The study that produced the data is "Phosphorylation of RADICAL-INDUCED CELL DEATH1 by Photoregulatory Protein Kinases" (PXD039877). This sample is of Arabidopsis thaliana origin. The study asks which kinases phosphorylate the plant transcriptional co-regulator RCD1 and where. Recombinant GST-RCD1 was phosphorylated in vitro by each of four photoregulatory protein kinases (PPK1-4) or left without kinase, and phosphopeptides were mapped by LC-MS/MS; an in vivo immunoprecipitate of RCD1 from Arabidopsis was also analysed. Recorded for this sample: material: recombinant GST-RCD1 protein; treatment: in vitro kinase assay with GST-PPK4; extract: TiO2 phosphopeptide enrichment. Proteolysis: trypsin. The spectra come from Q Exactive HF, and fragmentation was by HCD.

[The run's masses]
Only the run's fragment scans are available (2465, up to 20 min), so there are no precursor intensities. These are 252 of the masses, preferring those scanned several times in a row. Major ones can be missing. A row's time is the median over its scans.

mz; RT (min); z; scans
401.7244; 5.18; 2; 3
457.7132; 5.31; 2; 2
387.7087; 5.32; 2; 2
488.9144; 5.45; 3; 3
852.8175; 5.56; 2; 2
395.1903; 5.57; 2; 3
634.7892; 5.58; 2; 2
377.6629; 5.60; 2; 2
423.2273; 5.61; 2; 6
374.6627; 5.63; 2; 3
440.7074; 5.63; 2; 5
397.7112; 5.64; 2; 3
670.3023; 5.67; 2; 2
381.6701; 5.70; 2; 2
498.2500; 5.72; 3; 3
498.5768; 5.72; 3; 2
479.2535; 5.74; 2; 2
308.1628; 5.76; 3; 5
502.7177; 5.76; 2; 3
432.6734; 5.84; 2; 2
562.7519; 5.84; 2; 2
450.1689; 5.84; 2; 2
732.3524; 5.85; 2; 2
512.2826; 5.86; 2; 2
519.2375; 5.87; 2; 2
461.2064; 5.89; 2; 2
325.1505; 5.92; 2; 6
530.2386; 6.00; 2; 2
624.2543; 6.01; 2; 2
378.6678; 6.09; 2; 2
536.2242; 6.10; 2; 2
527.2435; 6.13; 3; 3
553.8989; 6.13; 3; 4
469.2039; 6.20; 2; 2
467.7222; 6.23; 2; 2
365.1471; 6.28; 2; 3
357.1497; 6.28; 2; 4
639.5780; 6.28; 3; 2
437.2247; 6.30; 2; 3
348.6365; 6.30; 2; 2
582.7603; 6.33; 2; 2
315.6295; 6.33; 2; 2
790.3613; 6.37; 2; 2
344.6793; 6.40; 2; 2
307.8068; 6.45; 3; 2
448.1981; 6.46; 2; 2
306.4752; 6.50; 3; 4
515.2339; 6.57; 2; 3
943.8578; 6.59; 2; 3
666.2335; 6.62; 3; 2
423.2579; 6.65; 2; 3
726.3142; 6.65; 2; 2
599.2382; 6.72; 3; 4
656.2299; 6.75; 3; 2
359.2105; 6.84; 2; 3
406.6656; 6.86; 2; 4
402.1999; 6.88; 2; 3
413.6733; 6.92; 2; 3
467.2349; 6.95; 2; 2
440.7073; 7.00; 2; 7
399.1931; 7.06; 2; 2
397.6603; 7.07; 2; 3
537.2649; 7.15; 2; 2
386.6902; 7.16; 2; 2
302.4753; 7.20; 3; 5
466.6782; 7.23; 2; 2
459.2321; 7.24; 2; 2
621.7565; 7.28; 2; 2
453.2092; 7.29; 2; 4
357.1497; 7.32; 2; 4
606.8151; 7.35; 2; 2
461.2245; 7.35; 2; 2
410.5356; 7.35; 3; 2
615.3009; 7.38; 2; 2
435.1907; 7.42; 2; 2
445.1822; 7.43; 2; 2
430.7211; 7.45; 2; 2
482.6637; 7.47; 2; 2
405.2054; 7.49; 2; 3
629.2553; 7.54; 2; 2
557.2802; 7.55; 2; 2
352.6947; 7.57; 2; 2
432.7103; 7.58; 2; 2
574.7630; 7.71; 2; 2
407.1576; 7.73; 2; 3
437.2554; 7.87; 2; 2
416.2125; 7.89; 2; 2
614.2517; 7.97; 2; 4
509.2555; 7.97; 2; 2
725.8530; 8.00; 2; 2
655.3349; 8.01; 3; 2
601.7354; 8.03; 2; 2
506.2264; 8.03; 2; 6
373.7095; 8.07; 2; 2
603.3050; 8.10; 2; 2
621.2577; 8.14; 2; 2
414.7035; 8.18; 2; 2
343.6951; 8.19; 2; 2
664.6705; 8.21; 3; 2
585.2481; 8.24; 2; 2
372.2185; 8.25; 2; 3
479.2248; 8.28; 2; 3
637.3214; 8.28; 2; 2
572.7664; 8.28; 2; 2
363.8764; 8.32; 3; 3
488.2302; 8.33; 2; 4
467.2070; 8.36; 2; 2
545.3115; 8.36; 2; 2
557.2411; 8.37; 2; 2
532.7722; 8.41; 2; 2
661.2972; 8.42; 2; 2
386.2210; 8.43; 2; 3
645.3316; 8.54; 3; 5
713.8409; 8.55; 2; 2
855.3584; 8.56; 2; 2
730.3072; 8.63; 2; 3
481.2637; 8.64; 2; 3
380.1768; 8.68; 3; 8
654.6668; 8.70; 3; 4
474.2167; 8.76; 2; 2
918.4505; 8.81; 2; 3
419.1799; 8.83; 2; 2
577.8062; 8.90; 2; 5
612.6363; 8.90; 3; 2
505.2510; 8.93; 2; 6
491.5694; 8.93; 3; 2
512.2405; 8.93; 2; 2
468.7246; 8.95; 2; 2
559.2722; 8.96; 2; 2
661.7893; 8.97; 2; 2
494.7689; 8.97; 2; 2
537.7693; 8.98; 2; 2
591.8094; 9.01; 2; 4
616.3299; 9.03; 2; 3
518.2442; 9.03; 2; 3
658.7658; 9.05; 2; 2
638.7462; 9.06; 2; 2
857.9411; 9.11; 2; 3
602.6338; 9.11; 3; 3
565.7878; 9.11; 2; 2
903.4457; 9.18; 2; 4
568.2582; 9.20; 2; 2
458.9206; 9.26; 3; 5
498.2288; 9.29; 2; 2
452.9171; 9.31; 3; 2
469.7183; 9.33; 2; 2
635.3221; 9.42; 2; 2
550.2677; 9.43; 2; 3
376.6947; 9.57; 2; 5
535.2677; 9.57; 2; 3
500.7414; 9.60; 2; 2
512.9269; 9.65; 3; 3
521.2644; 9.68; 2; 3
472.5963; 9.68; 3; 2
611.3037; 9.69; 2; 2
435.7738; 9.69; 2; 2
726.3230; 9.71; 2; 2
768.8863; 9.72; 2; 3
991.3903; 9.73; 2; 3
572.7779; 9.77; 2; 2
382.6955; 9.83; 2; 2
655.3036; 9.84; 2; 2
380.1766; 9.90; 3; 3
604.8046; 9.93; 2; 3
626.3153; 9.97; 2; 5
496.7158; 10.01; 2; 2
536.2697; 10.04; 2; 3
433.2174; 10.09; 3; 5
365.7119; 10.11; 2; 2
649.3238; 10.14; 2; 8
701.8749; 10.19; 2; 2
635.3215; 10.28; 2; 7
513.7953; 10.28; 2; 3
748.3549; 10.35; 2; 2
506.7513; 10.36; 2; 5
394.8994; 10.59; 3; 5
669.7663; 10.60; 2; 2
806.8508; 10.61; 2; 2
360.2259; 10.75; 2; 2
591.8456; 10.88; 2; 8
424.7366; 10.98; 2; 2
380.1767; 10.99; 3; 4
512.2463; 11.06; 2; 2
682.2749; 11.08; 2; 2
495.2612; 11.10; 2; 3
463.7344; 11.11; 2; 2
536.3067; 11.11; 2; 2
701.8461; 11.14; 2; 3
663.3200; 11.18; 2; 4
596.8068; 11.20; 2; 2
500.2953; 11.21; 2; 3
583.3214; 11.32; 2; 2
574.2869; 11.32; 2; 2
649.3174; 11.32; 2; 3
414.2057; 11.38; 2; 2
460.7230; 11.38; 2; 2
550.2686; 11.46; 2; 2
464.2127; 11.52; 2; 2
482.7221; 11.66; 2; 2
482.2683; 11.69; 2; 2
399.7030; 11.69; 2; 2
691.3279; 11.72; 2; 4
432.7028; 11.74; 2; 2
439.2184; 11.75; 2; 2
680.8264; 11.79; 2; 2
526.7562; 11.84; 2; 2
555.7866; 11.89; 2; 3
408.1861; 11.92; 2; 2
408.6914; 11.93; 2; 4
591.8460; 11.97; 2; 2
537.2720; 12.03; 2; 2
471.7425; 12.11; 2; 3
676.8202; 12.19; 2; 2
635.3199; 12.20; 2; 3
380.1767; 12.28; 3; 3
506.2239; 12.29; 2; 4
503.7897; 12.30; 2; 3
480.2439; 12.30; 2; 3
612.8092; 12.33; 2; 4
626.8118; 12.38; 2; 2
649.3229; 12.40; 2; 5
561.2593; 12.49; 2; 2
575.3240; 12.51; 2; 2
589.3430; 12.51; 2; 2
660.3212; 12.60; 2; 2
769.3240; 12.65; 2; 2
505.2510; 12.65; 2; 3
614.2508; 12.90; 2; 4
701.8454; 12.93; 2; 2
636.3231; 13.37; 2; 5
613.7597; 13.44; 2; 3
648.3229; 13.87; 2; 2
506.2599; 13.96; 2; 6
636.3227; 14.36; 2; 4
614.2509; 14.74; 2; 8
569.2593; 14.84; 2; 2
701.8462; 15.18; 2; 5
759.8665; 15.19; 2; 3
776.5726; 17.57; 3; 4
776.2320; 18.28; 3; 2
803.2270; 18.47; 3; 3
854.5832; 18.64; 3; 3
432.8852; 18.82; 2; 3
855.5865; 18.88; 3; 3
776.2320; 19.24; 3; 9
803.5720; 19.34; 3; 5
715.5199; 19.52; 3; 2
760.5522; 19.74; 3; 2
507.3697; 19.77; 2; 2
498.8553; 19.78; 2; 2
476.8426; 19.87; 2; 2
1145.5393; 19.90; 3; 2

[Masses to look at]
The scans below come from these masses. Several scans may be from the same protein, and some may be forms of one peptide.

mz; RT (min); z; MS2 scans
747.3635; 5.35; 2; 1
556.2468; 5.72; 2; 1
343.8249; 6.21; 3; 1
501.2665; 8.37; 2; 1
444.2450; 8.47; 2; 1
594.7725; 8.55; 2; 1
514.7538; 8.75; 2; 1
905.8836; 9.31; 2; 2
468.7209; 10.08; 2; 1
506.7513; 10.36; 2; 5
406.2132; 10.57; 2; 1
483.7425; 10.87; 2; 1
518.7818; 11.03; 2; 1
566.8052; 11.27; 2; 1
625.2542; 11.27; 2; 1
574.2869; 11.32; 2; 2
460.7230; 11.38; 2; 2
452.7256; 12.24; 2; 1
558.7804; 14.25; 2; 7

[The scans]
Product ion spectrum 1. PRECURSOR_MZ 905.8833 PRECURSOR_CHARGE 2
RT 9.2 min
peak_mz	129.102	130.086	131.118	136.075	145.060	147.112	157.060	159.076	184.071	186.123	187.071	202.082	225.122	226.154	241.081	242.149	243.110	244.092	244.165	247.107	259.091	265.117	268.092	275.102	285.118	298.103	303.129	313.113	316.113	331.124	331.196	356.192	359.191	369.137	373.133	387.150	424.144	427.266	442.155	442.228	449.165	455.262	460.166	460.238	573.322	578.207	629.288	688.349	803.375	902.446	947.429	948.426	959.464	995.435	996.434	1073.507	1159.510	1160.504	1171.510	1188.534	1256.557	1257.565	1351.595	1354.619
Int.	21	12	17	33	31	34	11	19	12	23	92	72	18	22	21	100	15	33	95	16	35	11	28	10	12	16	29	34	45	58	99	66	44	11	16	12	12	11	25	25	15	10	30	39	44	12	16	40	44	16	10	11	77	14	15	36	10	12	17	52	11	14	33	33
Assignment: SGGEEYDNGVDDIESPK
Probability: 0.99
From: Inactive poly [ADP-ribose] polymerase RCD1 (RCD1, Q8RY59)
Matched peaks:
| m/z | ion |
|---|---|
| 331.196 | y3 |
| 244.165 | y2 |
| 187.071 | internal-GE |
| 959.464 | y9 |
| 202.082 | b3 |
| 331.124 | b4 |
| 1188.534 | y11 |
| 316.113 | internal-GEE |
| 573.322 | y5 |
| 803.375 | y7 |
| 688.349 | y6 |
| 460.238 | y4 |
| 1073.507 | y10 |
| 259.091 | internal-EE |
| 147.112 | y1 |
| 313.113 | b4-H2O |
| 1351.595 | y12 |
| 136.075 | immonium Y |
| 244.092 | internal-GGE |
| 145.060 | b2 |
| 460.166 | b5 |
| 303.129 | a4 |
| 442.228 | y4-H2O |
| 442.155 | b5-H2O |
| 226.154 | y2-H2O |
| 129.102 | y1-H2O |
| 241.081 | internal-EE-H2O |
| 159.076 | internal-GE-CO |
| 1171.510 | y11-NH3 |
| 902.446 | y8 |
| 373.133 | internal-GGEE |
| 298.103 | internal-GEE-H2O |
| 387.150 | internal-GVDD |
| 130.086 | y1-NH3 |
| 184.071 | b3-H2O |

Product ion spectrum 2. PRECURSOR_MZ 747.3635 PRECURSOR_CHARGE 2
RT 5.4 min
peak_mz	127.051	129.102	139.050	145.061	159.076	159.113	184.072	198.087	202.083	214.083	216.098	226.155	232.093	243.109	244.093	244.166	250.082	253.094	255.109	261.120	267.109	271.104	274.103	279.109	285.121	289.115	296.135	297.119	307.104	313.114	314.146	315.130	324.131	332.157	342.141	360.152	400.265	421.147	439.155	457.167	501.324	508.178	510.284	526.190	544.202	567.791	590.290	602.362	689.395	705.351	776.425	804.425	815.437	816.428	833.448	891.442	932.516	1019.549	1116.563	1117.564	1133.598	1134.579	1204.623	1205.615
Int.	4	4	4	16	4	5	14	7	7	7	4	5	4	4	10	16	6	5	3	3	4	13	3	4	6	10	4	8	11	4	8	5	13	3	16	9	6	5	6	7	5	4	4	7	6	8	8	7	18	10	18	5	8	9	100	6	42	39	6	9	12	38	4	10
Assignment: GSGSAN(+0.98)SVGSSTTRPK
Probability: 0.99
From: Inactive poly [ADP-ribose] polymerase RCD1 (RCD1, Q8RY59)
Matched peaks:
| m/z | ion |
|---|---|
| 833.448 | y8 |
| 932.516 | y9 |
| 1019.549 | y10 |
| 1134.579 | y11 |
| 776.425 | y7 |
| 689.395 | y6 |
| 342.141 | b5-H2O |
| 244.166 | y2 |
| 145.061 | b2 |
| 184.072 | b3-H2O |
| 271.104 | b4-H2O |
| 1205.615 | y12 |
| 289.115 | b4 |
| 816.428 | y8-NH3 |
| 360.152 | b5 |
| 815.437 | y8-H2O |
| 567.791 | y11^2 |
| 198.087 | internal-GSA-H2O |
| 602.362 | y5 |
| 457.167 | b6-H2O |
| 202.083 | b3 |
| 214.083 | internal-SGS-H2O |
| 1116.563 | y11-H2O |
| 544.202 | b7-H2O |
| 400.265 | y3 |
| 226.155 | y2-H2O |
| 127.051 | b2-H2O |
| 216.098 | internal-GSA |
| 159.076 | internal-SA |
| 129.102 | y1-H2O |
| 232.093 | internal-SGS |
| 261.120 | a4 |
| 274.103 | internal-SAN(+0.98) |
| 332.157 | a5 |

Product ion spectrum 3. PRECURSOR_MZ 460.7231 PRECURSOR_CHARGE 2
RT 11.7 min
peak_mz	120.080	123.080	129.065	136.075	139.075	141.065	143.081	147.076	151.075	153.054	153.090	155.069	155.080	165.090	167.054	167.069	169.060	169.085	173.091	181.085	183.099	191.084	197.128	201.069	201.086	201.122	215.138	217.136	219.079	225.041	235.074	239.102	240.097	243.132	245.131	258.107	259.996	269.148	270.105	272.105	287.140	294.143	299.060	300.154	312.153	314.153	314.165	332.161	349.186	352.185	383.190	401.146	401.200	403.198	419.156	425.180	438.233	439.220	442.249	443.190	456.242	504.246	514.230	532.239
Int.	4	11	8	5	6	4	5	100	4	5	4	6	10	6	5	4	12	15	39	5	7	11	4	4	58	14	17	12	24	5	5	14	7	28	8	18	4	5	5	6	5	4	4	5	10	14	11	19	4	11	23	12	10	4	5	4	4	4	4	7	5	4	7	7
Assignment: AEISMLEGA
Probability: 0.98
From: Glutathione S-transferase class-mu 26 kDa isozyme (P08515, Schistosoma japonicum)
Matched peaks:
| m/z | ion |
|---|---|
| 147.076 | y2 |
| 201.086 | b2 |
| 173.091 | a2 |
| 383.190 | b4-H2O |
| 332.161 | internal-ISM |
| 258.107 | y3-H2O |
| 314.153 | internal-ISM-H2O |
| 314.165 | b3 |
| 401.200 | b4 |
| 129.065 | y2-H2O |
| 514.230 | b5-H2O |
| 532.239 | b5 |
| 300.154 | internal-LEG |
| 504.246 | a5 |

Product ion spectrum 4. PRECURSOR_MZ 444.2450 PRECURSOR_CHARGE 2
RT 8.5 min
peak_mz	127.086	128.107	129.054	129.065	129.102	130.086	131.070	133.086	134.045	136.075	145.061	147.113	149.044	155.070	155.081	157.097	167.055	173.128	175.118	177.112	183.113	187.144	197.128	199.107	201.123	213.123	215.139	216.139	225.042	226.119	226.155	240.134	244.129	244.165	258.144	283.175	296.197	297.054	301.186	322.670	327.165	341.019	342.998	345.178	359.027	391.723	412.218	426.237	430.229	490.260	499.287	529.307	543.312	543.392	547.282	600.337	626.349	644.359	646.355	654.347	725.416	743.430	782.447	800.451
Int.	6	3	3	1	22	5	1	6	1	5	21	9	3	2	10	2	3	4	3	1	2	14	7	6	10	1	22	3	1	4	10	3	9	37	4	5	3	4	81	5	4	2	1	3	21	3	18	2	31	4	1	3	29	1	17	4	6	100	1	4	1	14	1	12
Assignment: SGVTLEGPK
Probability: 0.99
From: Inactive poly [ADP-ribose] polymerase RCD1 (RCD1, Q8RY59)
Matched peaks:
| m/z | ion |
|---|---|
| 644.359 | y6 |
| 301.186 | y3 |
| 244.165 | y2 |
| 430.229 | y4 |
| 543.312 | y5 |
| 215.139 | internal-TL |
| 129.102 | y1-H2O |
| 145.061 | b2 |
| 412.218 | y4-H2O |
| 743.430 | y7 |
| 187.144 | internal-TL-CO |
| 800.451 | y8 |
| 226.155 | y2-H2O |
| 155.081 | internal-GP |
| 201.123 | internal-VT |
| 147.113 | y1 |
| 244.129 | b3 |
| 197.128 | internal-TL-H2O |
| 626.349 | y6-H2O |
| 127.086 | internal-GP-CO |
| 130.086 | y1-NH3 |
| 283.175 | y3-H2O |
| 327.165 | b4-H2O |
| 226.119 | b3-H2O |
| 173.128 | internal-VT-CO |
| 258.144 | internal-GVT |
| 345.178 | b4 |
| 240.134 | internal-GVT-H2O |
| 391.723 | y8-H2O^2 |
| 157.097 | internal-GV |
| 183.113 | internal-VT-H2O |
| 725.416 | y7-H2O |

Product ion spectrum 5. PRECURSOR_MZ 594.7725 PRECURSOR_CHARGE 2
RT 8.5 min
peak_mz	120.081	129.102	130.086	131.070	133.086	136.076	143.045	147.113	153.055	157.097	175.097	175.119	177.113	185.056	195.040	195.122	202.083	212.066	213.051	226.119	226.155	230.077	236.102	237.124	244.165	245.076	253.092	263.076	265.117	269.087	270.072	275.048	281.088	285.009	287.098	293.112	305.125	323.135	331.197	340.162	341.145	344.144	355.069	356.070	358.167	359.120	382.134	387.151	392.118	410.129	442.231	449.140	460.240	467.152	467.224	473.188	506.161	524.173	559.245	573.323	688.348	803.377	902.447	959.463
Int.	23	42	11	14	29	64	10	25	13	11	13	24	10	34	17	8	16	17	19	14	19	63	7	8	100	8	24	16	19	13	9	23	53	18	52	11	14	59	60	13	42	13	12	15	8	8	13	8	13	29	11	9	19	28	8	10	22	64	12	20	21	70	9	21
Compared with scan 1, this peptide measures about 622.22 Da lighter. Shared peaks include scan 1's y2, y3, y4, y5, y6, y7, y8 and y9.
Assignment: DNGVDDIESPK
Probability: 0.99
From: Inactive poly [ADP-ribose] polymerase RCD1 (RCD1, Q8RY59)
Matched peaks:
| m/z | ion |
|---|---|
| 244.165 | y2 |
| 803.377 | y7 |
| 230.077 | b2 |
| 331.197 | y3 |
| 287.098 | b3 |
| 129.102 | y1-H2O |
| 147.113 | y1 |
| 688.348 | y6 |
| 959.463 | y9 |
| 573.323 | y5 |
| 460.240 | y4 |
| 213.051 | b2-NH3 |
| 226.155 | y2-H2O |
| 212.066 | b2-H2O |
| 202.083 | a2 |
| 269.087 | b3-H2O |
| 344.144 | internal-DDI |
| 130.086 | y1-NH3 |
| 442.231 | y4-H2O |
| 473.188 | internal-DDIE |
| 902.447 | y8 |
| 270.072 | b3-NH3 |
| 387.151 | internal-GVDD |

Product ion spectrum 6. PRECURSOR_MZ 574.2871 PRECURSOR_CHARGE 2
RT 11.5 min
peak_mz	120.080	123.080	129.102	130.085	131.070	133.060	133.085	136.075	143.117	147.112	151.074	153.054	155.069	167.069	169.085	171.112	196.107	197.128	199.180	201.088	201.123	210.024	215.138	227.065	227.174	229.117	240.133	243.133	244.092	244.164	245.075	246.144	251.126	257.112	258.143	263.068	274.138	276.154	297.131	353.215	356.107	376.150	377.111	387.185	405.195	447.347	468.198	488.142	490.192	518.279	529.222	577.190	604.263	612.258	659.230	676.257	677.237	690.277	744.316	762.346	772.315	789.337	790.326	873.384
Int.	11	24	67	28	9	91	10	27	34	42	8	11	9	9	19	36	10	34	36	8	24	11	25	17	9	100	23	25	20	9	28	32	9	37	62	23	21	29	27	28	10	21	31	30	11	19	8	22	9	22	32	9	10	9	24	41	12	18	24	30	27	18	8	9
Assignment: VAENDM(+15.99)LLIN
Probability: 0.99
From: Inactive poly [ADP-ribose] polymerase RCD1 (RCD1, Q8RY59)
Matched peaks:
| m/z | ion |
|---|---|
| 229.117 | y2-NH3 |
| 133.060 | y1 |
| 676.257 | b6 |
| 171.112 | b2 |
| 143.117 | a2 |
| 529.222 | b5 |
| 246.144 | y2 |
| 377.111 | internal-NDM(+15.99) |
| 772.315 | b7-NH3 |
| 659.230 | b6-NH3 |
| 376.150 | internal-DM(+15.99)L |
| 789.337 | b7 |
| 612.258 | b6-CH4SO |
| 490.192 | internal-NDM(+15.99)L |

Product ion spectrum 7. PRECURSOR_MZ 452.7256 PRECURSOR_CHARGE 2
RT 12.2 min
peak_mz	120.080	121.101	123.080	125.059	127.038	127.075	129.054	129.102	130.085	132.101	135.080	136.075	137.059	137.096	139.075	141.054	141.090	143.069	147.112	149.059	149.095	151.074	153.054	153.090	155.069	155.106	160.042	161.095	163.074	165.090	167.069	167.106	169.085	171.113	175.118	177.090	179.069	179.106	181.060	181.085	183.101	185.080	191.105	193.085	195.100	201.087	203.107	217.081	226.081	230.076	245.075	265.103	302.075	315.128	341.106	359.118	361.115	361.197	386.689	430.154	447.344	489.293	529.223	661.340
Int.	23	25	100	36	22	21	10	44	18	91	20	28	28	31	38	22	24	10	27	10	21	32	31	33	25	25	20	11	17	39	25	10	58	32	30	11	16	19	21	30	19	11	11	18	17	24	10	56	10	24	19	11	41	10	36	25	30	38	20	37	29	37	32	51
Assignment: VAENDMLL
Probability: 0.40
Other candidates: anything else, 0.60
From: Inactive poly [ADP-ribose] polymerase RCD1 (RCD1, Q8RY59), if the peptide is right
Matched peaks:
| m/z | ion |
|---|---|
| 132.101 | y1 |
| 171.113 | b2 |
| 529.223 | b5 |

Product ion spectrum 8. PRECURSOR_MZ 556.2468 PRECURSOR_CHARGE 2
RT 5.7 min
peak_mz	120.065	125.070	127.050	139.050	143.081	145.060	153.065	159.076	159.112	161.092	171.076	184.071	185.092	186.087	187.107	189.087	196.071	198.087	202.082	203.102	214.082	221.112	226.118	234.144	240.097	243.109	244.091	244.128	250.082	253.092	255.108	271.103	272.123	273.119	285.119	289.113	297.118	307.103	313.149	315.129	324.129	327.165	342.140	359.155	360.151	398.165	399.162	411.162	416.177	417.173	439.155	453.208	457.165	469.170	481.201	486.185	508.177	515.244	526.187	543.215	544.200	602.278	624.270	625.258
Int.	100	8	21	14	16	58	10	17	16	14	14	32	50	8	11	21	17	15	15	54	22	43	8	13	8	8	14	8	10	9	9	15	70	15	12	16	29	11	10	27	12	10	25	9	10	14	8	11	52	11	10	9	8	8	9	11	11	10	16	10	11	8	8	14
Compared with scan 2, this peptide measures about 382.23 Da lighter. Recurring here: scan 2's b2, b3, b4 and b5.
Assignment: GSGSANSVGSSTT
Probability: 0.99
From: Inactive poly [ADP-ribose] polymerase RCD1 (RCD1, Q8RY59)
Matched peaks:
| m/z | ion |
|---|---|
| 120.065 | y1 |
| 145.060 | b2 |
| 203.102 | y2-H2O |
| 221.112 | y2 |
| 184.071 | b3-H2O |
| 342.140 | b5-H2O |
| 127.050 | b2-H2O |
| 289.113 | b4 |
| 271.103 | b4-H2O |
| 202.082 | b3 |
| 273.119 | internal-SAN |
| 544.200 | b7-NH3 |
| 360.151 | b5 |
| 543.215 | b7-H2O |
| 255.108 | internal-SAN-H2O |
| 244.128 | internal-SVG |
| 457.165 | b6-NH3 |
| 226.118 | internal-SVG-H2O |

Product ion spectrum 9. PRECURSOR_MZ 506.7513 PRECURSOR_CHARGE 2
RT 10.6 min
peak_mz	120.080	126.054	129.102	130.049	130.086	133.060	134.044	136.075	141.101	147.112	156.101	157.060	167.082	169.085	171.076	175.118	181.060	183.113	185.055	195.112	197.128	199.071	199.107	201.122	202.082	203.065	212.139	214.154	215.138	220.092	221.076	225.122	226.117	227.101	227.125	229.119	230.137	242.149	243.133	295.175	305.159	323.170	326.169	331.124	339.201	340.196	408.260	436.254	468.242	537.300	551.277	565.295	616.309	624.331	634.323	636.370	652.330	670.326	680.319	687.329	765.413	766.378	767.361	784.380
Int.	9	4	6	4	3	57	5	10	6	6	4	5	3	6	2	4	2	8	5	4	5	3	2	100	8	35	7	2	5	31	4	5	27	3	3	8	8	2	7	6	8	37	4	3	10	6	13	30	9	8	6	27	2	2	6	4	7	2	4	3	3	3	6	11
Assignment: DLPPQLESN
Probability: 0.98
From: Inactive poly [ADP-ribose] polymerase RCD1 (RCD1, Q8RY59)
Matched peaks:
| m/z | ion |
|---|---|
| 201.122 | a2 |
| 133.060 | y1 |
| 323.170 | internal-PPQ |
| 203.065 | y2-NH3 |
| 220.092 | y2 |
| 436.254 | internal-LPPQ |
| 226.117 | internal-PQ |
| 565.295 | internal-PPQLE |
| 784.380 | y7 |
| 339.201 | internal-PQL |
| 468.242 | internal-PQLE |
| 229.119 | b2 |
| 202.082 | y2-H2O |
| 652.330 | internal-PPQLES |
| 243.133 | internal-LE |
| 767.361 | y7-NH3 |
| 551.277 | b5 |
| 225.122 | internal-LE-H2O |
| 215.138 | internal-LE-CO |
| 195.112 | internal-PP |
| 326.169 | b3 |
| 331.124 | y3-H2O |
| 766.378 | y7-H2O |
| 687.329 | y6 |
| 242.149 | internal-QL |
| 214.154 | internal-QL-CO |

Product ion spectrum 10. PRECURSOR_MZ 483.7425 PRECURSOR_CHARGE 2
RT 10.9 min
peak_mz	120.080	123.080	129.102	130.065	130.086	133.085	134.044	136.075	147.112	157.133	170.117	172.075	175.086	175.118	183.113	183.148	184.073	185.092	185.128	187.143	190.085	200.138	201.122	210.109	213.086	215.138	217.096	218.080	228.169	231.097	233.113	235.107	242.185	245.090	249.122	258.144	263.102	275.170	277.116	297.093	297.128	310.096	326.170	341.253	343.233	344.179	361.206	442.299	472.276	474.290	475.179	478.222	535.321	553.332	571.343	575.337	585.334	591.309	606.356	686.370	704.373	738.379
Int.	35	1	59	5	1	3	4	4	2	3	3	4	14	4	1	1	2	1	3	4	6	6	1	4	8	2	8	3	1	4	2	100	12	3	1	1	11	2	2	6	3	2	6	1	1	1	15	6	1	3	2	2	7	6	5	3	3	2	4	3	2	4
Assignment: DFETLKVD
Probability: 0.99
From: Glutathione S-transferase class-mu 26 kDa isozyme (P08515, Schistosoma japonicum)
Matched peaks:
| m/z | ion |
|---|---|
| 235.107 | a2 |
| 120.080 | immonium F |
| 361.206 | y3 |
| 242.185 | internal-LK |
| 263.102 | b2 |
| 213.086 | internal-ET-H2O |
| 442.299 | internal-TLKV |
| 134.044 | y1 |
| 187.143 | internal-TL-CO |
| 231.097 | internal-ET |
| 245.090 | b2-H2O |
| 575.337 | y5 |
| 474.290 | y4 |
| 686.370 | y6-H2O |
| 233.113 | y2 |
| 277.116 | internal-FE |
| 704.373 | y6 |
| 475.179 | b4-H2O |
| 215.138 | internal-TL |
| 249.122 | internal-FE-CO |
| 228.169 | internal-KV |
| 341.253 | internal-LKV |
| 343.233 | internal-TLK |
| 344.179 | y3-NH3 |
| 472.276 | internal-ETLK |

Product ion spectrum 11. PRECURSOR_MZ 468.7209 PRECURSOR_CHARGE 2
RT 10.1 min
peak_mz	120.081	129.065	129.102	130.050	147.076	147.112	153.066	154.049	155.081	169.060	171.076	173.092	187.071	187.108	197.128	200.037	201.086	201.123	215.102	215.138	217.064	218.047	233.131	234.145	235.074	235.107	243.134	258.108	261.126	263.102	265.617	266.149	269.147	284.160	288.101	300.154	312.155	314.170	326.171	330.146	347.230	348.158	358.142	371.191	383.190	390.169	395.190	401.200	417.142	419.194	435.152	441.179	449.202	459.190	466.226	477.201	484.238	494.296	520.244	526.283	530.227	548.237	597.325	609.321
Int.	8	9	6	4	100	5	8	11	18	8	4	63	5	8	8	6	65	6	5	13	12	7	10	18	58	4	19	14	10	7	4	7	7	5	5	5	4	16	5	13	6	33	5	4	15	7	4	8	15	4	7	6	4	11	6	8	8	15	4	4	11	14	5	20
Against scan 3, this peptide measures about 16.00 Da heavier. Recurring here: that scan's b2, b3, b4 and y2. Moved by the same mass: that scan's b5 to 548.237.
Assignment: AEISM(+15.99)LEGA
Probability: 0.99
From: Glutathione S-transferase class-mu 26 kDa isozyme (P08515, Schistosoma japonicum)
Matched peaks:
| m/z | ion |
|---|---|
| 147.076 | y2 |
| 201.086 | b2 |
| 173.092 | a2 |
| 348.158 | internal-ISM(+15.99) |
| 314.170 | b3 |
| 383.190 | b4-H2O |
| 258.108 | y3-H2O |
| 548.237 | b5 |
| 330.146 | internal-ISM(+15.99)-H2O |
| 530.227 | b5-H2O |
| 129.065 | y2-H2O |
| 484.238 | b5-CH4SO |
| 477.201 | internal-EISM(+15.99) |
| 401.200 | b4 |
| 390.169 | internal-M(+15.99)LE |
| 300.154 | internal-LEG |
| 597.325 | b6-CH4SO |
| 371.191 | y4-H2O |
| 520.244 | a5 |

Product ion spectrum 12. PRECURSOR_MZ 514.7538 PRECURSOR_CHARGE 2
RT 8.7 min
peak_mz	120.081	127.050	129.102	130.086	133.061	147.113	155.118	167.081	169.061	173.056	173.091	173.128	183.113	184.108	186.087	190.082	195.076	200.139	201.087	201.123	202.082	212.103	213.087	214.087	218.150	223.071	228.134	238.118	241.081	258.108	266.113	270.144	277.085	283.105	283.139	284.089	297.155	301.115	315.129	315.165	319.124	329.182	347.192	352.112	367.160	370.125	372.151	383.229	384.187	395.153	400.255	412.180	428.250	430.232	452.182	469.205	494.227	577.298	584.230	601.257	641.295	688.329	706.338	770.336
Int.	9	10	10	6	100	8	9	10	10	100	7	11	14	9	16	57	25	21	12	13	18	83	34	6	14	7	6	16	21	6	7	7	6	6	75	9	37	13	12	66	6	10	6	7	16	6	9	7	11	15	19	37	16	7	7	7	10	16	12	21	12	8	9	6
Assignment: LSNLPNAEGN
Probability: 0.99
From: Inactive poly [ADP-ribose] polymerase RCD1 (RCD1, Q8RY59)
Matched peaks:
| m/z | ion |
|---|---|
| 173.056 | y2-NH3 |
| 133.061 | y1 |
| 212.103 | internal-PN |
| 283.139 | internal-PNA |
| 315.165 | b3 |
| 190.082 | y2 |
| 297.155 | b3-H2O |
| 412.180 | internal-PNAE |
| 601.257 | y6 |
| 200.139 | internal-NL-CO |
| 400.255 | a4 |
| 202.082 | internal-SN |
| 186.087 | internal-NA |
| 428.250 | b4 |
| 183.113 | b2-H2O |
| 201.123 | b2 |
| 301.115 | y3-H2O |
| 584.230 | y6-NH3 |
| 201.087 | internal-AE |
| 315.129 | internal-NAE |
| 173.128 | a2 |
| 184.108 | internal-PN-CO |
| 372.151 | y4-H2O |
| 469.205 | internal-PNAEG |
| 173.091 | internal-AE-CO |
| 228.134 | internal-NL |
| 319.124 | y3 |
| 258.108 | internal-AEG |

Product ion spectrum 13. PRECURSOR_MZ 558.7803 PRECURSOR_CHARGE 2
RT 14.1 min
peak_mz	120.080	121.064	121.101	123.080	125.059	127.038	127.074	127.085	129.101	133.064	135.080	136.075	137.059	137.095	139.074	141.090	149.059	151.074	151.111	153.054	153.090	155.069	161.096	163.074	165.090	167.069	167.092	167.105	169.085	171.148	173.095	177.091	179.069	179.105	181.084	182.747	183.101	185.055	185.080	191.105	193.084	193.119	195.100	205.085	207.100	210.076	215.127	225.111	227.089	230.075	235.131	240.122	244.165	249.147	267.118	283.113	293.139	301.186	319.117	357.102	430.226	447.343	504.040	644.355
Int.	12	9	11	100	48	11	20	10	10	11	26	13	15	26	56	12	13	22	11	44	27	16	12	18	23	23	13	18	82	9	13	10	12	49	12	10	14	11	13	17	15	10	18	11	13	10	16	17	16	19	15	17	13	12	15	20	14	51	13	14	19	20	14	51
Relative to scan 4, the neutral mass is about 229.07 Da heavier. The peaks in common include scan 4's y2, y3, y4 and y6.
Assignment: DNSGVTLEGPK
Probability: 0.70
Other candidates: anything else, 0.30
From: Inactive poly [ADP-ribose] polymerase RCD1 (RCD1, Q8RY59), if the peptide is right
Matched peaks:
| m/z | ion |
|---|---|
| 644.355 | y6 |
| 301.186 | y3 |
| 230.075 | b2 |
| 430.226 | y4 |
| 357.102 | b4-NH3 |
| 244.165 | y2 |
| 129.101 | y1-H2O |

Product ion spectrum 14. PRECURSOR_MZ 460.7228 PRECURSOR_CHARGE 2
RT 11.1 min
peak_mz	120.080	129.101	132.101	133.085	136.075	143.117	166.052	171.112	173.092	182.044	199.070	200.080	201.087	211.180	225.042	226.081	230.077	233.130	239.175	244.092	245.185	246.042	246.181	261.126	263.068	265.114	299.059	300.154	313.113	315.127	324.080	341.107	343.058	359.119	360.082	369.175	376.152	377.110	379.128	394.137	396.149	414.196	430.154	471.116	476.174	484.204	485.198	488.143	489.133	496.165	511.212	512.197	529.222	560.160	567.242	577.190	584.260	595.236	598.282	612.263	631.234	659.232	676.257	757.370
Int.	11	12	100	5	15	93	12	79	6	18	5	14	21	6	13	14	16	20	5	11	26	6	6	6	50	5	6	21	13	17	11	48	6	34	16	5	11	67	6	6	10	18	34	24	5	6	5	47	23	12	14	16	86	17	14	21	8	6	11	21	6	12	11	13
Relative to scan 6, this peptide measures about 227.13 Da lighter. Shared peaks include scan 6's b2, b5 and b6.
Assignment: VAENDM(+15.99)LL
Probability: 0.99
From: Inactive poly [ADP-ribose] polymerase RCD1 (RCD1, Q8RY59)
Matched peaks:
| m/z | ion |
|---|---|
| 132.101 | y1 |
| 143.117 | a2 |
| 529.222 | b5 |
| 171.112 | b2 |
| 377.110 | internal-NDM(+15.99) |
| 341.107 | internal-END-H2O |
| 430.154 | internal-AEND |
| 359.119 | internal-END |
| 245.185 | y2 |
| 612.263 | b6-CH4SO |
| 300.154 | b3 |
| 414.196 | b4 |
| 315.127 | internal-AEN |
| 512.197 | b5-NH3 |
| 511.212 | b5-H2O |
| 757.370 | y7-CH4SO |
| 659.232 | b6-NH3 |
| 676.257 | b6 |
| 376.152 | internal-DM(+15.99)L |

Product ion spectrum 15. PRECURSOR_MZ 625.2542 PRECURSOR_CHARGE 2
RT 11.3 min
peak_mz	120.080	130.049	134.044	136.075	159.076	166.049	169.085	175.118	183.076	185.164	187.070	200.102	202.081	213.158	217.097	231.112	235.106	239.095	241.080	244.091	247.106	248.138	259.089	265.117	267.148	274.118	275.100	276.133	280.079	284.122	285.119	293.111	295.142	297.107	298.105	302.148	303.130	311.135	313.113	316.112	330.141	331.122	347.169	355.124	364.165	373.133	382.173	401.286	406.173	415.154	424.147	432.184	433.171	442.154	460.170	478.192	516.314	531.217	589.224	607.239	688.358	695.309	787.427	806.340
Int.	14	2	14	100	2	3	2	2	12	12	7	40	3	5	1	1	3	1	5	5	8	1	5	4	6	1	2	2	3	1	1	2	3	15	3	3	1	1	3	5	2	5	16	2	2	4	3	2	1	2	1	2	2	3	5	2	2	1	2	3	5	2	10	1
Assignment: AQFFSGGEEYD
Probability: 0.98
From: Inactive poly [ADP-ribose] polymerase RCD1 (RCD1, Q8RY59)
Matched peaks:
| m/z | ion |
|---|---|
| 136.075 | immonium Y |
| 200.102 | b2 |
| 347.169 | b3 |
| 297.107 | y2 |
| 120.080 | immonium F |
| 134.044 | y1 |
| 183.076 | b2-NH3 |
| 187.070 | internal-GE |
| 267.148 | internal-FF-CO |
| 316.112 | internal-GEE |
| 244.091 | internal-GGE |
| 331.122 | internal-SGGE |
| 241.080 | internal-EE-H2O |
| 259.089 | internal-EE |
| 265.117 | internal-EY-CO |
| 373.133 | internal-GGEE |
| 235.106 | internal-FS |
| 295.142 | internal-FF |
| 382.173 | internal-FFS |
| 202.081 | internal-SGG |
| 275.100 | internal-EY-H2O |
| 276.133 | internal-QF |
| 293.111 | internal-EY |
| 159.076 | internal-GE-CO |
| 330.141 | b3-NH3 |
| 364.165 | internal-FFS-H2O |
| 695.309 | b7 |
| 248.138 | internal-QF-CO |
| 806.340 | b8-H2O |
| 217.097 | internal-FS-H2O |

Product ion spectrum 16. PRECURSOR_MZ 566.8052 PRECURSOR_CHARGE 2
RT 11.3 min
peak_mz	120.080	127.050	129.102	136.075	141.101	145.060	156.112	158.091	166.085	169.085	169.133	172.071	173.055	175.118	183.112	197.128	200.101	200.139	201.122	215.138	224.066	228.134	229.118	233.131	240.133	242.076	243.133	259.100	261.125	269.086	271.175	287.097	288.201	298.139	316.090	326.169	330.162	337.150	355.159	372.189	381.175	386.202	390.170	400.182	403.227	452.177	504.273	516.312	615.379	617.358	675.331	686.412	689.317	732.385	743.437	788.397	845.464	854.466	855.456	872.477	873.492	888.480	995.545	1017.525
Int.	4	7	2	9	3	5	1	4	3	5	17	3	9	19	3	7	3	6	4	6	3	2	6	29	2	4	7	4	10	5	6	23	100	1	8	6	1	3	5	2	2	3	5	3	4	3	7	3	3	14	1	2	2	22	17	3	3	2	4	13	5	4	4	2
Assignment: M(+15.99)LEGAVLDIR
Probability: 0.99
From: Glutathione S-transferase class-mu 26 kDa isozyme (P08515, Schistosoma japonicum)
Matched peaks:
| m/z | ion |
|---|---|
| 288.201 | y2 |
| 233.131 | a2 |
| 175.118 | y1 |
| 743.437 | y7 |
| 872.477 | y8 |
| 261.125 | b2 |
| 197.128 | b2-CH4SO |
| 243.133 | internal-LE |
| 326.169 | b3-CH4SO |
| 215.138 | internal-LE-CO |
| 271.175 | y2-NH3 |
| 229.118 | internal-LD |
| 390.170 | b3 |
| 201.122 | internal-LD-CO |
| 158.091 | y1-NH3 |
| 403.227 | y3 |
| 855.456 | y8-NH3 |
| 386.202 | y3-NH3 |
| 516.312 | y4 |
| 615.379 | y5 |
| 686.412 | y6 |
| 228.134 | internal-GAV |
| 854.466 | y8-H2O |

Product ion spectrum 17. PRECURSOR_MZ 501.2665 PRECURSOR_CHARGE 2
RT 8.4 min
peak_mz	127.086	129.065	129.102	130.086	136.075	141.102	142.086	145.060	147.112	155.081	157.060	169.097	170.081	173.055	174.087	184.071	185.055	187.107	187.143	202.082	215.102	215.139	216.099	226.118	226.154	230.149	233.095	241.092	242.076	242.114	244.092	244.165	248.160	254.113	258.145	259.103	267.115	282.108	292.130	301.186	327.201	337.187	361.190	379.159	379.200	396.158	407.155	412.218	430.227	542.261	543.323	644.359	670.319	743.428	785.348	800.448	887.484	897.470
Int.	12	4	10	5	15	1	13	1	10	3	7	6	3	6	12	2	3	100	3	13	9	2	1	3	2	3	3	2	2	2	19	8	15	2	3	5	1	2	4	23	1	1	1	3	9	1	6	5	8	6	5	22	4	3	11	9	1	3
Compared with scan 4, this peptide measures about 114.04 Da heavier. Recurring here: that scan's y1, y2, y3, y4, y6, y7 and y8. Shifted by that mass: that scan's b2 to 259.103 (b3 here).
Assignment: NSGVTLEGPK
Probability: 0.99
From: Inactive poly [ADP-ribose] polymerase RCD1 (RCD1, Q8RY59)
Matched peaks:
| m/z | ion |
|---|---|
| 301.186 | y3 |
| 644.359 | y6 |
| 202.082 | b2 |
| 174.087 | a2 |
| 129.102 | y1-H2O |
| 147.112 | y1 |
| 800.448 | y8 |
| 244.165 | y2 |
| 430.227 | y4 |
| 259.103 | b3 |
| 412.218 | y4-H2O |
| 130.086 | y1-NH3 |
| 185.055 | b2-NH3 |
| 743.428 | y7 |
| 258.145 | internal-GVT |
| 241.092 | b3-H2O |
| 226.154 | y2-H2O |
| 184.071 | b2-H2O |
| 242.076 | b3-NH3 |
| 887.484 | y9 |

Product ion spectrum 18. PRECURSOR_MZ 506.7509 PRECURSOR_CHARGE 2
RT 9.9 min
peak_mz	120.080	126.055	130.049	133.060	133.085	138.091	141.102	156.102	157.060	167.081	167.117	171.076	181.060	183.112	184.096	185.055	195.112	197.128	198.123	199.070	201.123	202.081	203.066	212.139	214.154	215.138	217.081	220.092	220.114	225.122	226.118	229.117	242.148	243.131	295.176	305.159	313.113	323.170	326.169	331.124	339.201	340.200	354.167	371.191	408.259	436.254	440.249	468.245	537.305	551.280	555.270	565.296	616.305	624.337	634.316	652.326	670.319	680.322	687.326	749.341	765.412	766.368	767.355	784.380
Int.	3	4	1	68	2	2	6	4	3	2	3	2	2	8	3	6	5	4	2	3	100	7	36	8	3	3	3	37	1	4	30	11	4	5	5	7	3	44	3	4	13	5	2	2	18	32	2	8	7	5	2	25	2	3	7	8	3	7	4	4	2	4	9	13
Same precursor as scan 9. The peaks in common include that scan's b2, b3, b5, y1, y2, y6 and y7.
Assignment: DLPPQLESN
Probability: 0.98
From: Inactive poly [ADP-ribose] polymerase RCD1 (RCD1, Q8RY59)
Matched peaks:
| m/z | ion |
|---|---|
| 201.123 | a2 |
| 133.060 | y1 |
| 323.170 | internal-PPQ |
| 220.092 | y2 |
| 203.066 | y2-NH3 |
| 436.254 | internal-LPPQ |
| 226.118 | internal-PQ |
| 565.296 | internal-PPQLE |
| 339.201 | internal-PQL |
| 784.380 | y7 |
| 229.117 | b2 |
| 767.355 | y7-NH3 |
| 468.245 | internal-PQLE |
| 652.326 | internal-PPQLES |
| 202.081 | y2-H2O |
| 195.112 | internal-PP |
| 551.280 | b5 |
| 243.131 | internal-LE |
| 687.326 | y6 |
| 225.122 | internal-LE-H2O |
| 331.124 | y3-H2O |
| 242.148 | internal-QL |
| 766.368 | y7-H2O |
| 199.070 | internal-ES-H2O |
| 167.117 | internal-PP-CO |
| 214.154 | internal-QL-CO |
| 215.138 | internal-LE-CO |
| 326.169 | b3 |
| 217.081 | internal-ES |
| 198.123 | internal-PQ-CO |
| 371.191 | internal-QLE |

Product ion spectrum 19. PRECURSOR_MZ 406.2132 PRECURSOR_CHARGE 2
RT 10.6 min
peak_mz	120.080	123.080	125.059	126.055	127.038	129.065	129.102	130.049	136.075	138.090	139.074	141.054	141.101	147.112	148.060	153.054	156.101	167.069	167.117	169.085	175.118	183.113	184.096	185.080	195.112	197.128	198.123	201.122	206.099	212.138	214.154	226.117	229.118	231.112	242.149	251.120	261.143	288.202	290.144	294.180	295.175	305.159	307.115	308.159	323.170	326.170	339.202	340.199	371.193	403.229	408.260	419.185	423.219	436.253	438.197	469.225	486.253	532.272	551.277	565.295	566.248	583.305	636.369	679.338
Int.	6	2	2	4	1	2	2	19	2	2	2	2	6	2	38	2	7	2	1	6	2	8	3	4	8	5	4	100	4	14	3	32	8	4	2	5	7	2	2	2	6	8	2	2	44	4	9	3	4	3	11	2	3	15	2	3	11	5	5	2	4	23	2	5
Against scan 18, the neutral mass is about 201.08 Da lighter. Recurring here: scan 18's b2, b3 and b5. Moved by the same mass: that scan's y6 to 486.253 (y4 here), y7 to 583.305 (y5 here).
Assignment: DLPPQLE
Probability: 0.95
From: Inactive poly [ADP-ribose] polymerase RCD1 (RCD1, Q8RY59)
Matched peaks:
| m/z | ion |
|---|---|
| 201.122 | a2 |
| 323.170 | internal-PPQ |
| 148.060 | y1 |
| 226.117 | internal-PQ |
| 583.305 | y5 |
| 130.049 | y1-H2O |
| 436.253 | internal-LPPQ |
| 486.253 | y4 |
| 339.202 | internal-PQL |
| 195.112 | internal-PP |
| 229.118 | b2 |
| 261.143 | y2 |
| 551.277 | b5 |
| 198.123 | internal-PQ-CO |
| 326.170 | b3 |
| 371.193 | y3-H2O |
| 423.219 | b4 |
| 214.154 | internal-QL-CO |
| 469.225 | y4-NH3 |
| 242.149 | internal-QL |
| 565.295 | y5-H2O |
| 308.159 | b3-H2O |
| 167.117 | internal-PP-CO |

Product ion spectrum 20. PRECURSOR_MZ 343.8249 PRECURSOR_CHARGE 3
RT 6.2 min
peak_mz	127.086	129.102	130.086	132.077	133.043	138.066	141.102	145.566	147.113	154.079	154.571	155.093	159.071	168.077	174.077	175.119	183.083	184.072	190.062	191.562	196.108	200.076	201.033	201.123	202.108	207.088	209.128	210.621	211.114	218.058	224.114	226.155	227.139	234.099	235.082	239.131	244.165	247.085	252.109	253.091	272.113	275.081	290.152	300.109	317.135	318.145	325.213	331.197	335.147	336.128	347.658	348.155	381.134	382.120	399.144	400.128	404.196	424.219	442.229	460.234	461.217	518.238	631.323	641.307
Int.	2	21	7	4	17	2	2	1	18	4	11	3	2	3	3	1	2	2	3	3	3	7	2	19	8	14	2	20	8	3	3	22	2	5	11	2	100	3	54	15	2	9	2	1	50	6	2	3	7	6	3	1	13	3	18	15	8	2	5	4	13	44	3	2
Assignment: HNM(+15.99)LGGC(+57.02)PK
Probability: 0.99
From: Glutathione S-transferase class-mu 26 kDa isozyme (P08515, Schistosoma japonicum)
Matched peaks:
| m/z | ion |
|---|---|
| 244.165 | y2 |
| 252.109 | b2 |
| 518.238 | y5 |
| 226.155 | y2-H2O |
| 129.102 | y1-H2O |
| 147.113 | y1 |
| 399.144 | b3 |
| 133.043 | immonium C(cam) |
| 381.134 | b3-H2O |
| 461.217 | y4 |
| 235.082 | b2-NH3 |
| 275.081 | internal-GGC(+57.02) |
| 404.196 | y3 |
| 211.114 | y6^3 |
| 130.086 | y1-NH3 |
| 335.147 | b3-CH4SO |
| 200.076 | b3^2 |
| 234.099 | b2-H2O |
| 382.120 | b3-NH3 |
| 218.058 | internal-GC(+57.02) |
| 191.562 | b3-NH3^2 |
| 631.323 | y6 |
| 224.114 | a2 |
| 190.062 | internal-GC(+57.02)-CO |
| 227.139 | y2-NH3 |

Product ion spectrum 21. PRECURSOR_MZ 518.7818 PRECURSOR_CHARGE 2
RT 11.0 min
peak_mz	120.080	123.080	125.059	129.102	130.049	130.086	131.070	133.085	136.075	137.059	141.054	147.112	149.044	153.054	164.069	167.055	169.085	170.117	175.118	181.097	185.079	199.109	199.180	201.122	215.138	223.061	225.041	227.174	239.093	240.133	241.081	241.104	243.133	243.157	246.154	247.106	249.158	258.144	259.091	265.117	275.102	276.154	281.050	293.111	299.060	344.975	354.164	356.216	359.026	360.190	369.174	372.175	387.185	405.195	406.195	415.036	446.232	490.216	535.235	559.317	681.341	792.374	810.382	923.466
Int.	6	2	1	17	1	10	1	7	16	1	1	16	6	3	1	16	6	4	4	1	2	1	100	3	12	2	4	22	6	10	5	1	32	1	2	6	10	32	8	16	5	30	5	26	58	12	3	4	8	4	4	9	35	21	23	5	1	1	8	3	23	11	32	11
Assignment: LLEYLEEK
Probability: 0.99
From: Glutathione S-transferase class-mu 26 kDa isozyme (P08515, Schistosoma japonicum)
Matched peaks:
| m/z | ion |
|---|---|
| 199.180 | a2 |
| 387.185 | y3-H2O |
| 243.133 | internal-LE |
| 810.382 | y6 |
| 258.144 | y2-H2O |
| 276.154 | y2 |
| 293.111 | internal-EY |
| 406.195 | internal-LEY |
| 681.341 | y5 |
| 227.174 | b2 |
| 405.195 | y3 |
| 129.102 | y1-H2O |
| 265.117 | internal-EY-CO |
| 147.112 | y1 |
| 136.075 | immonium Y |
| 215.138 | internal-LE-CO |
| 792.374 | y6-H2O |
| 923.466 | y7 |
| 130.086 | y1-NH3 |
| 372.175 | internal-LEE |
| 535.235 | internal-EYLE |
| 259.091 | internal-EE |
| 275.102 | internal-EY-H2O |
| 241.081 | internal-EE-H2O |
| 356.216 | b3 |
| 354.164 | internal-LEE-H2O |

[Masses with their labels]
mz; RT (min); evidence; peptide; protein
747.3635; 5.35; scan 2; GSGSAN(+0.98)SVGSSTTRPK; RCD1
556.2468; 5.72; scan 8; GSGSANSVGSSTT; RCD1
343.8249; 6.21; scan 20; HNM(+15.99)LGGC(+57.02)PK; Glutathione S-transferase class-mu 26 kDa isozyme (P08515)
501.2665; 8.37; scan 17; NSGVTLEGPK; RCD1
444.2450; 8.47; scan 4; SGVTLEGPK; RCD1
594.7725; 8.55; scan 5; DNGVDDIESPK; RCD1
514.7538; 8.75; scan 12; LSNLPNAEGN; RCD1
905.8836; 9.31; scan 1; SGGEEYDNGVDDIESPK; RCD1
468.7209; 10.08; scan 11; AEISM(+15.99)LEGA; Glutathione S-transferase class-mu 26 kDa isozyme (P08515)
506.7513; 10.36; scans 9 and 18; DLPPQLESN; RCD1
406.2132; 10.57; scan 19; DLPPQLE; RCD1
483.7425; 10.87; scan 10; DFETLKVD; Glutathione S-transferase class-mu 26 kDa isozyme (P08515)
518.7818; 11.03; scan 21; LLEYLEEK; Glutathione S-transferase class-mu 26 kDa isozyme (P08515)
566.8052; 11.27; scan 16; M(+15.99)LEGAVLDIR; Glutathione S-transferase class-mu 26 kDa isozyme (P08515)
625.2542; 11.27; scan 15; AQFFSGGEEYD; RCD1
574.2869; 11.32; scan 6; VAENDM(+15.99)LLIN; RCD1
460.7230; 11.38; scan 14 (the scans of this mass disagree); VAENDM(+15.99)LL; RCD1
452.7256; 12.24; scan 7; VAENDMLL (only a guess); RCD1, if the peptide is right
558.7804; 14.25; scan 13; DNSGVTLEGPK (uncertain); RCD1, if the peptide is right

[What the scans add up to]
- Scans 1, 2, 4, 5, 6, 8, 9, 12, 14, 15, 17, 18 and 19: 12 peptides of Inactive poly [ADP-ribose] polymerase RCD1 (RCD1, Q8RY59). These scans cover residues 407-427, 450-459, 466-484, 489-504 and 521-530 of its 589 residues. Scans 7 and 13 may belong here too.
- Scans 3, 10, 11, 16, 20 and 21: 5 peptides of Glutathione S-transferase class-mu 26 kDa isozyme (P08515, Schistosoma japonicum). These scans cover residues 20-27, 79-87, 90-103 and 114-121 of its 218 residues.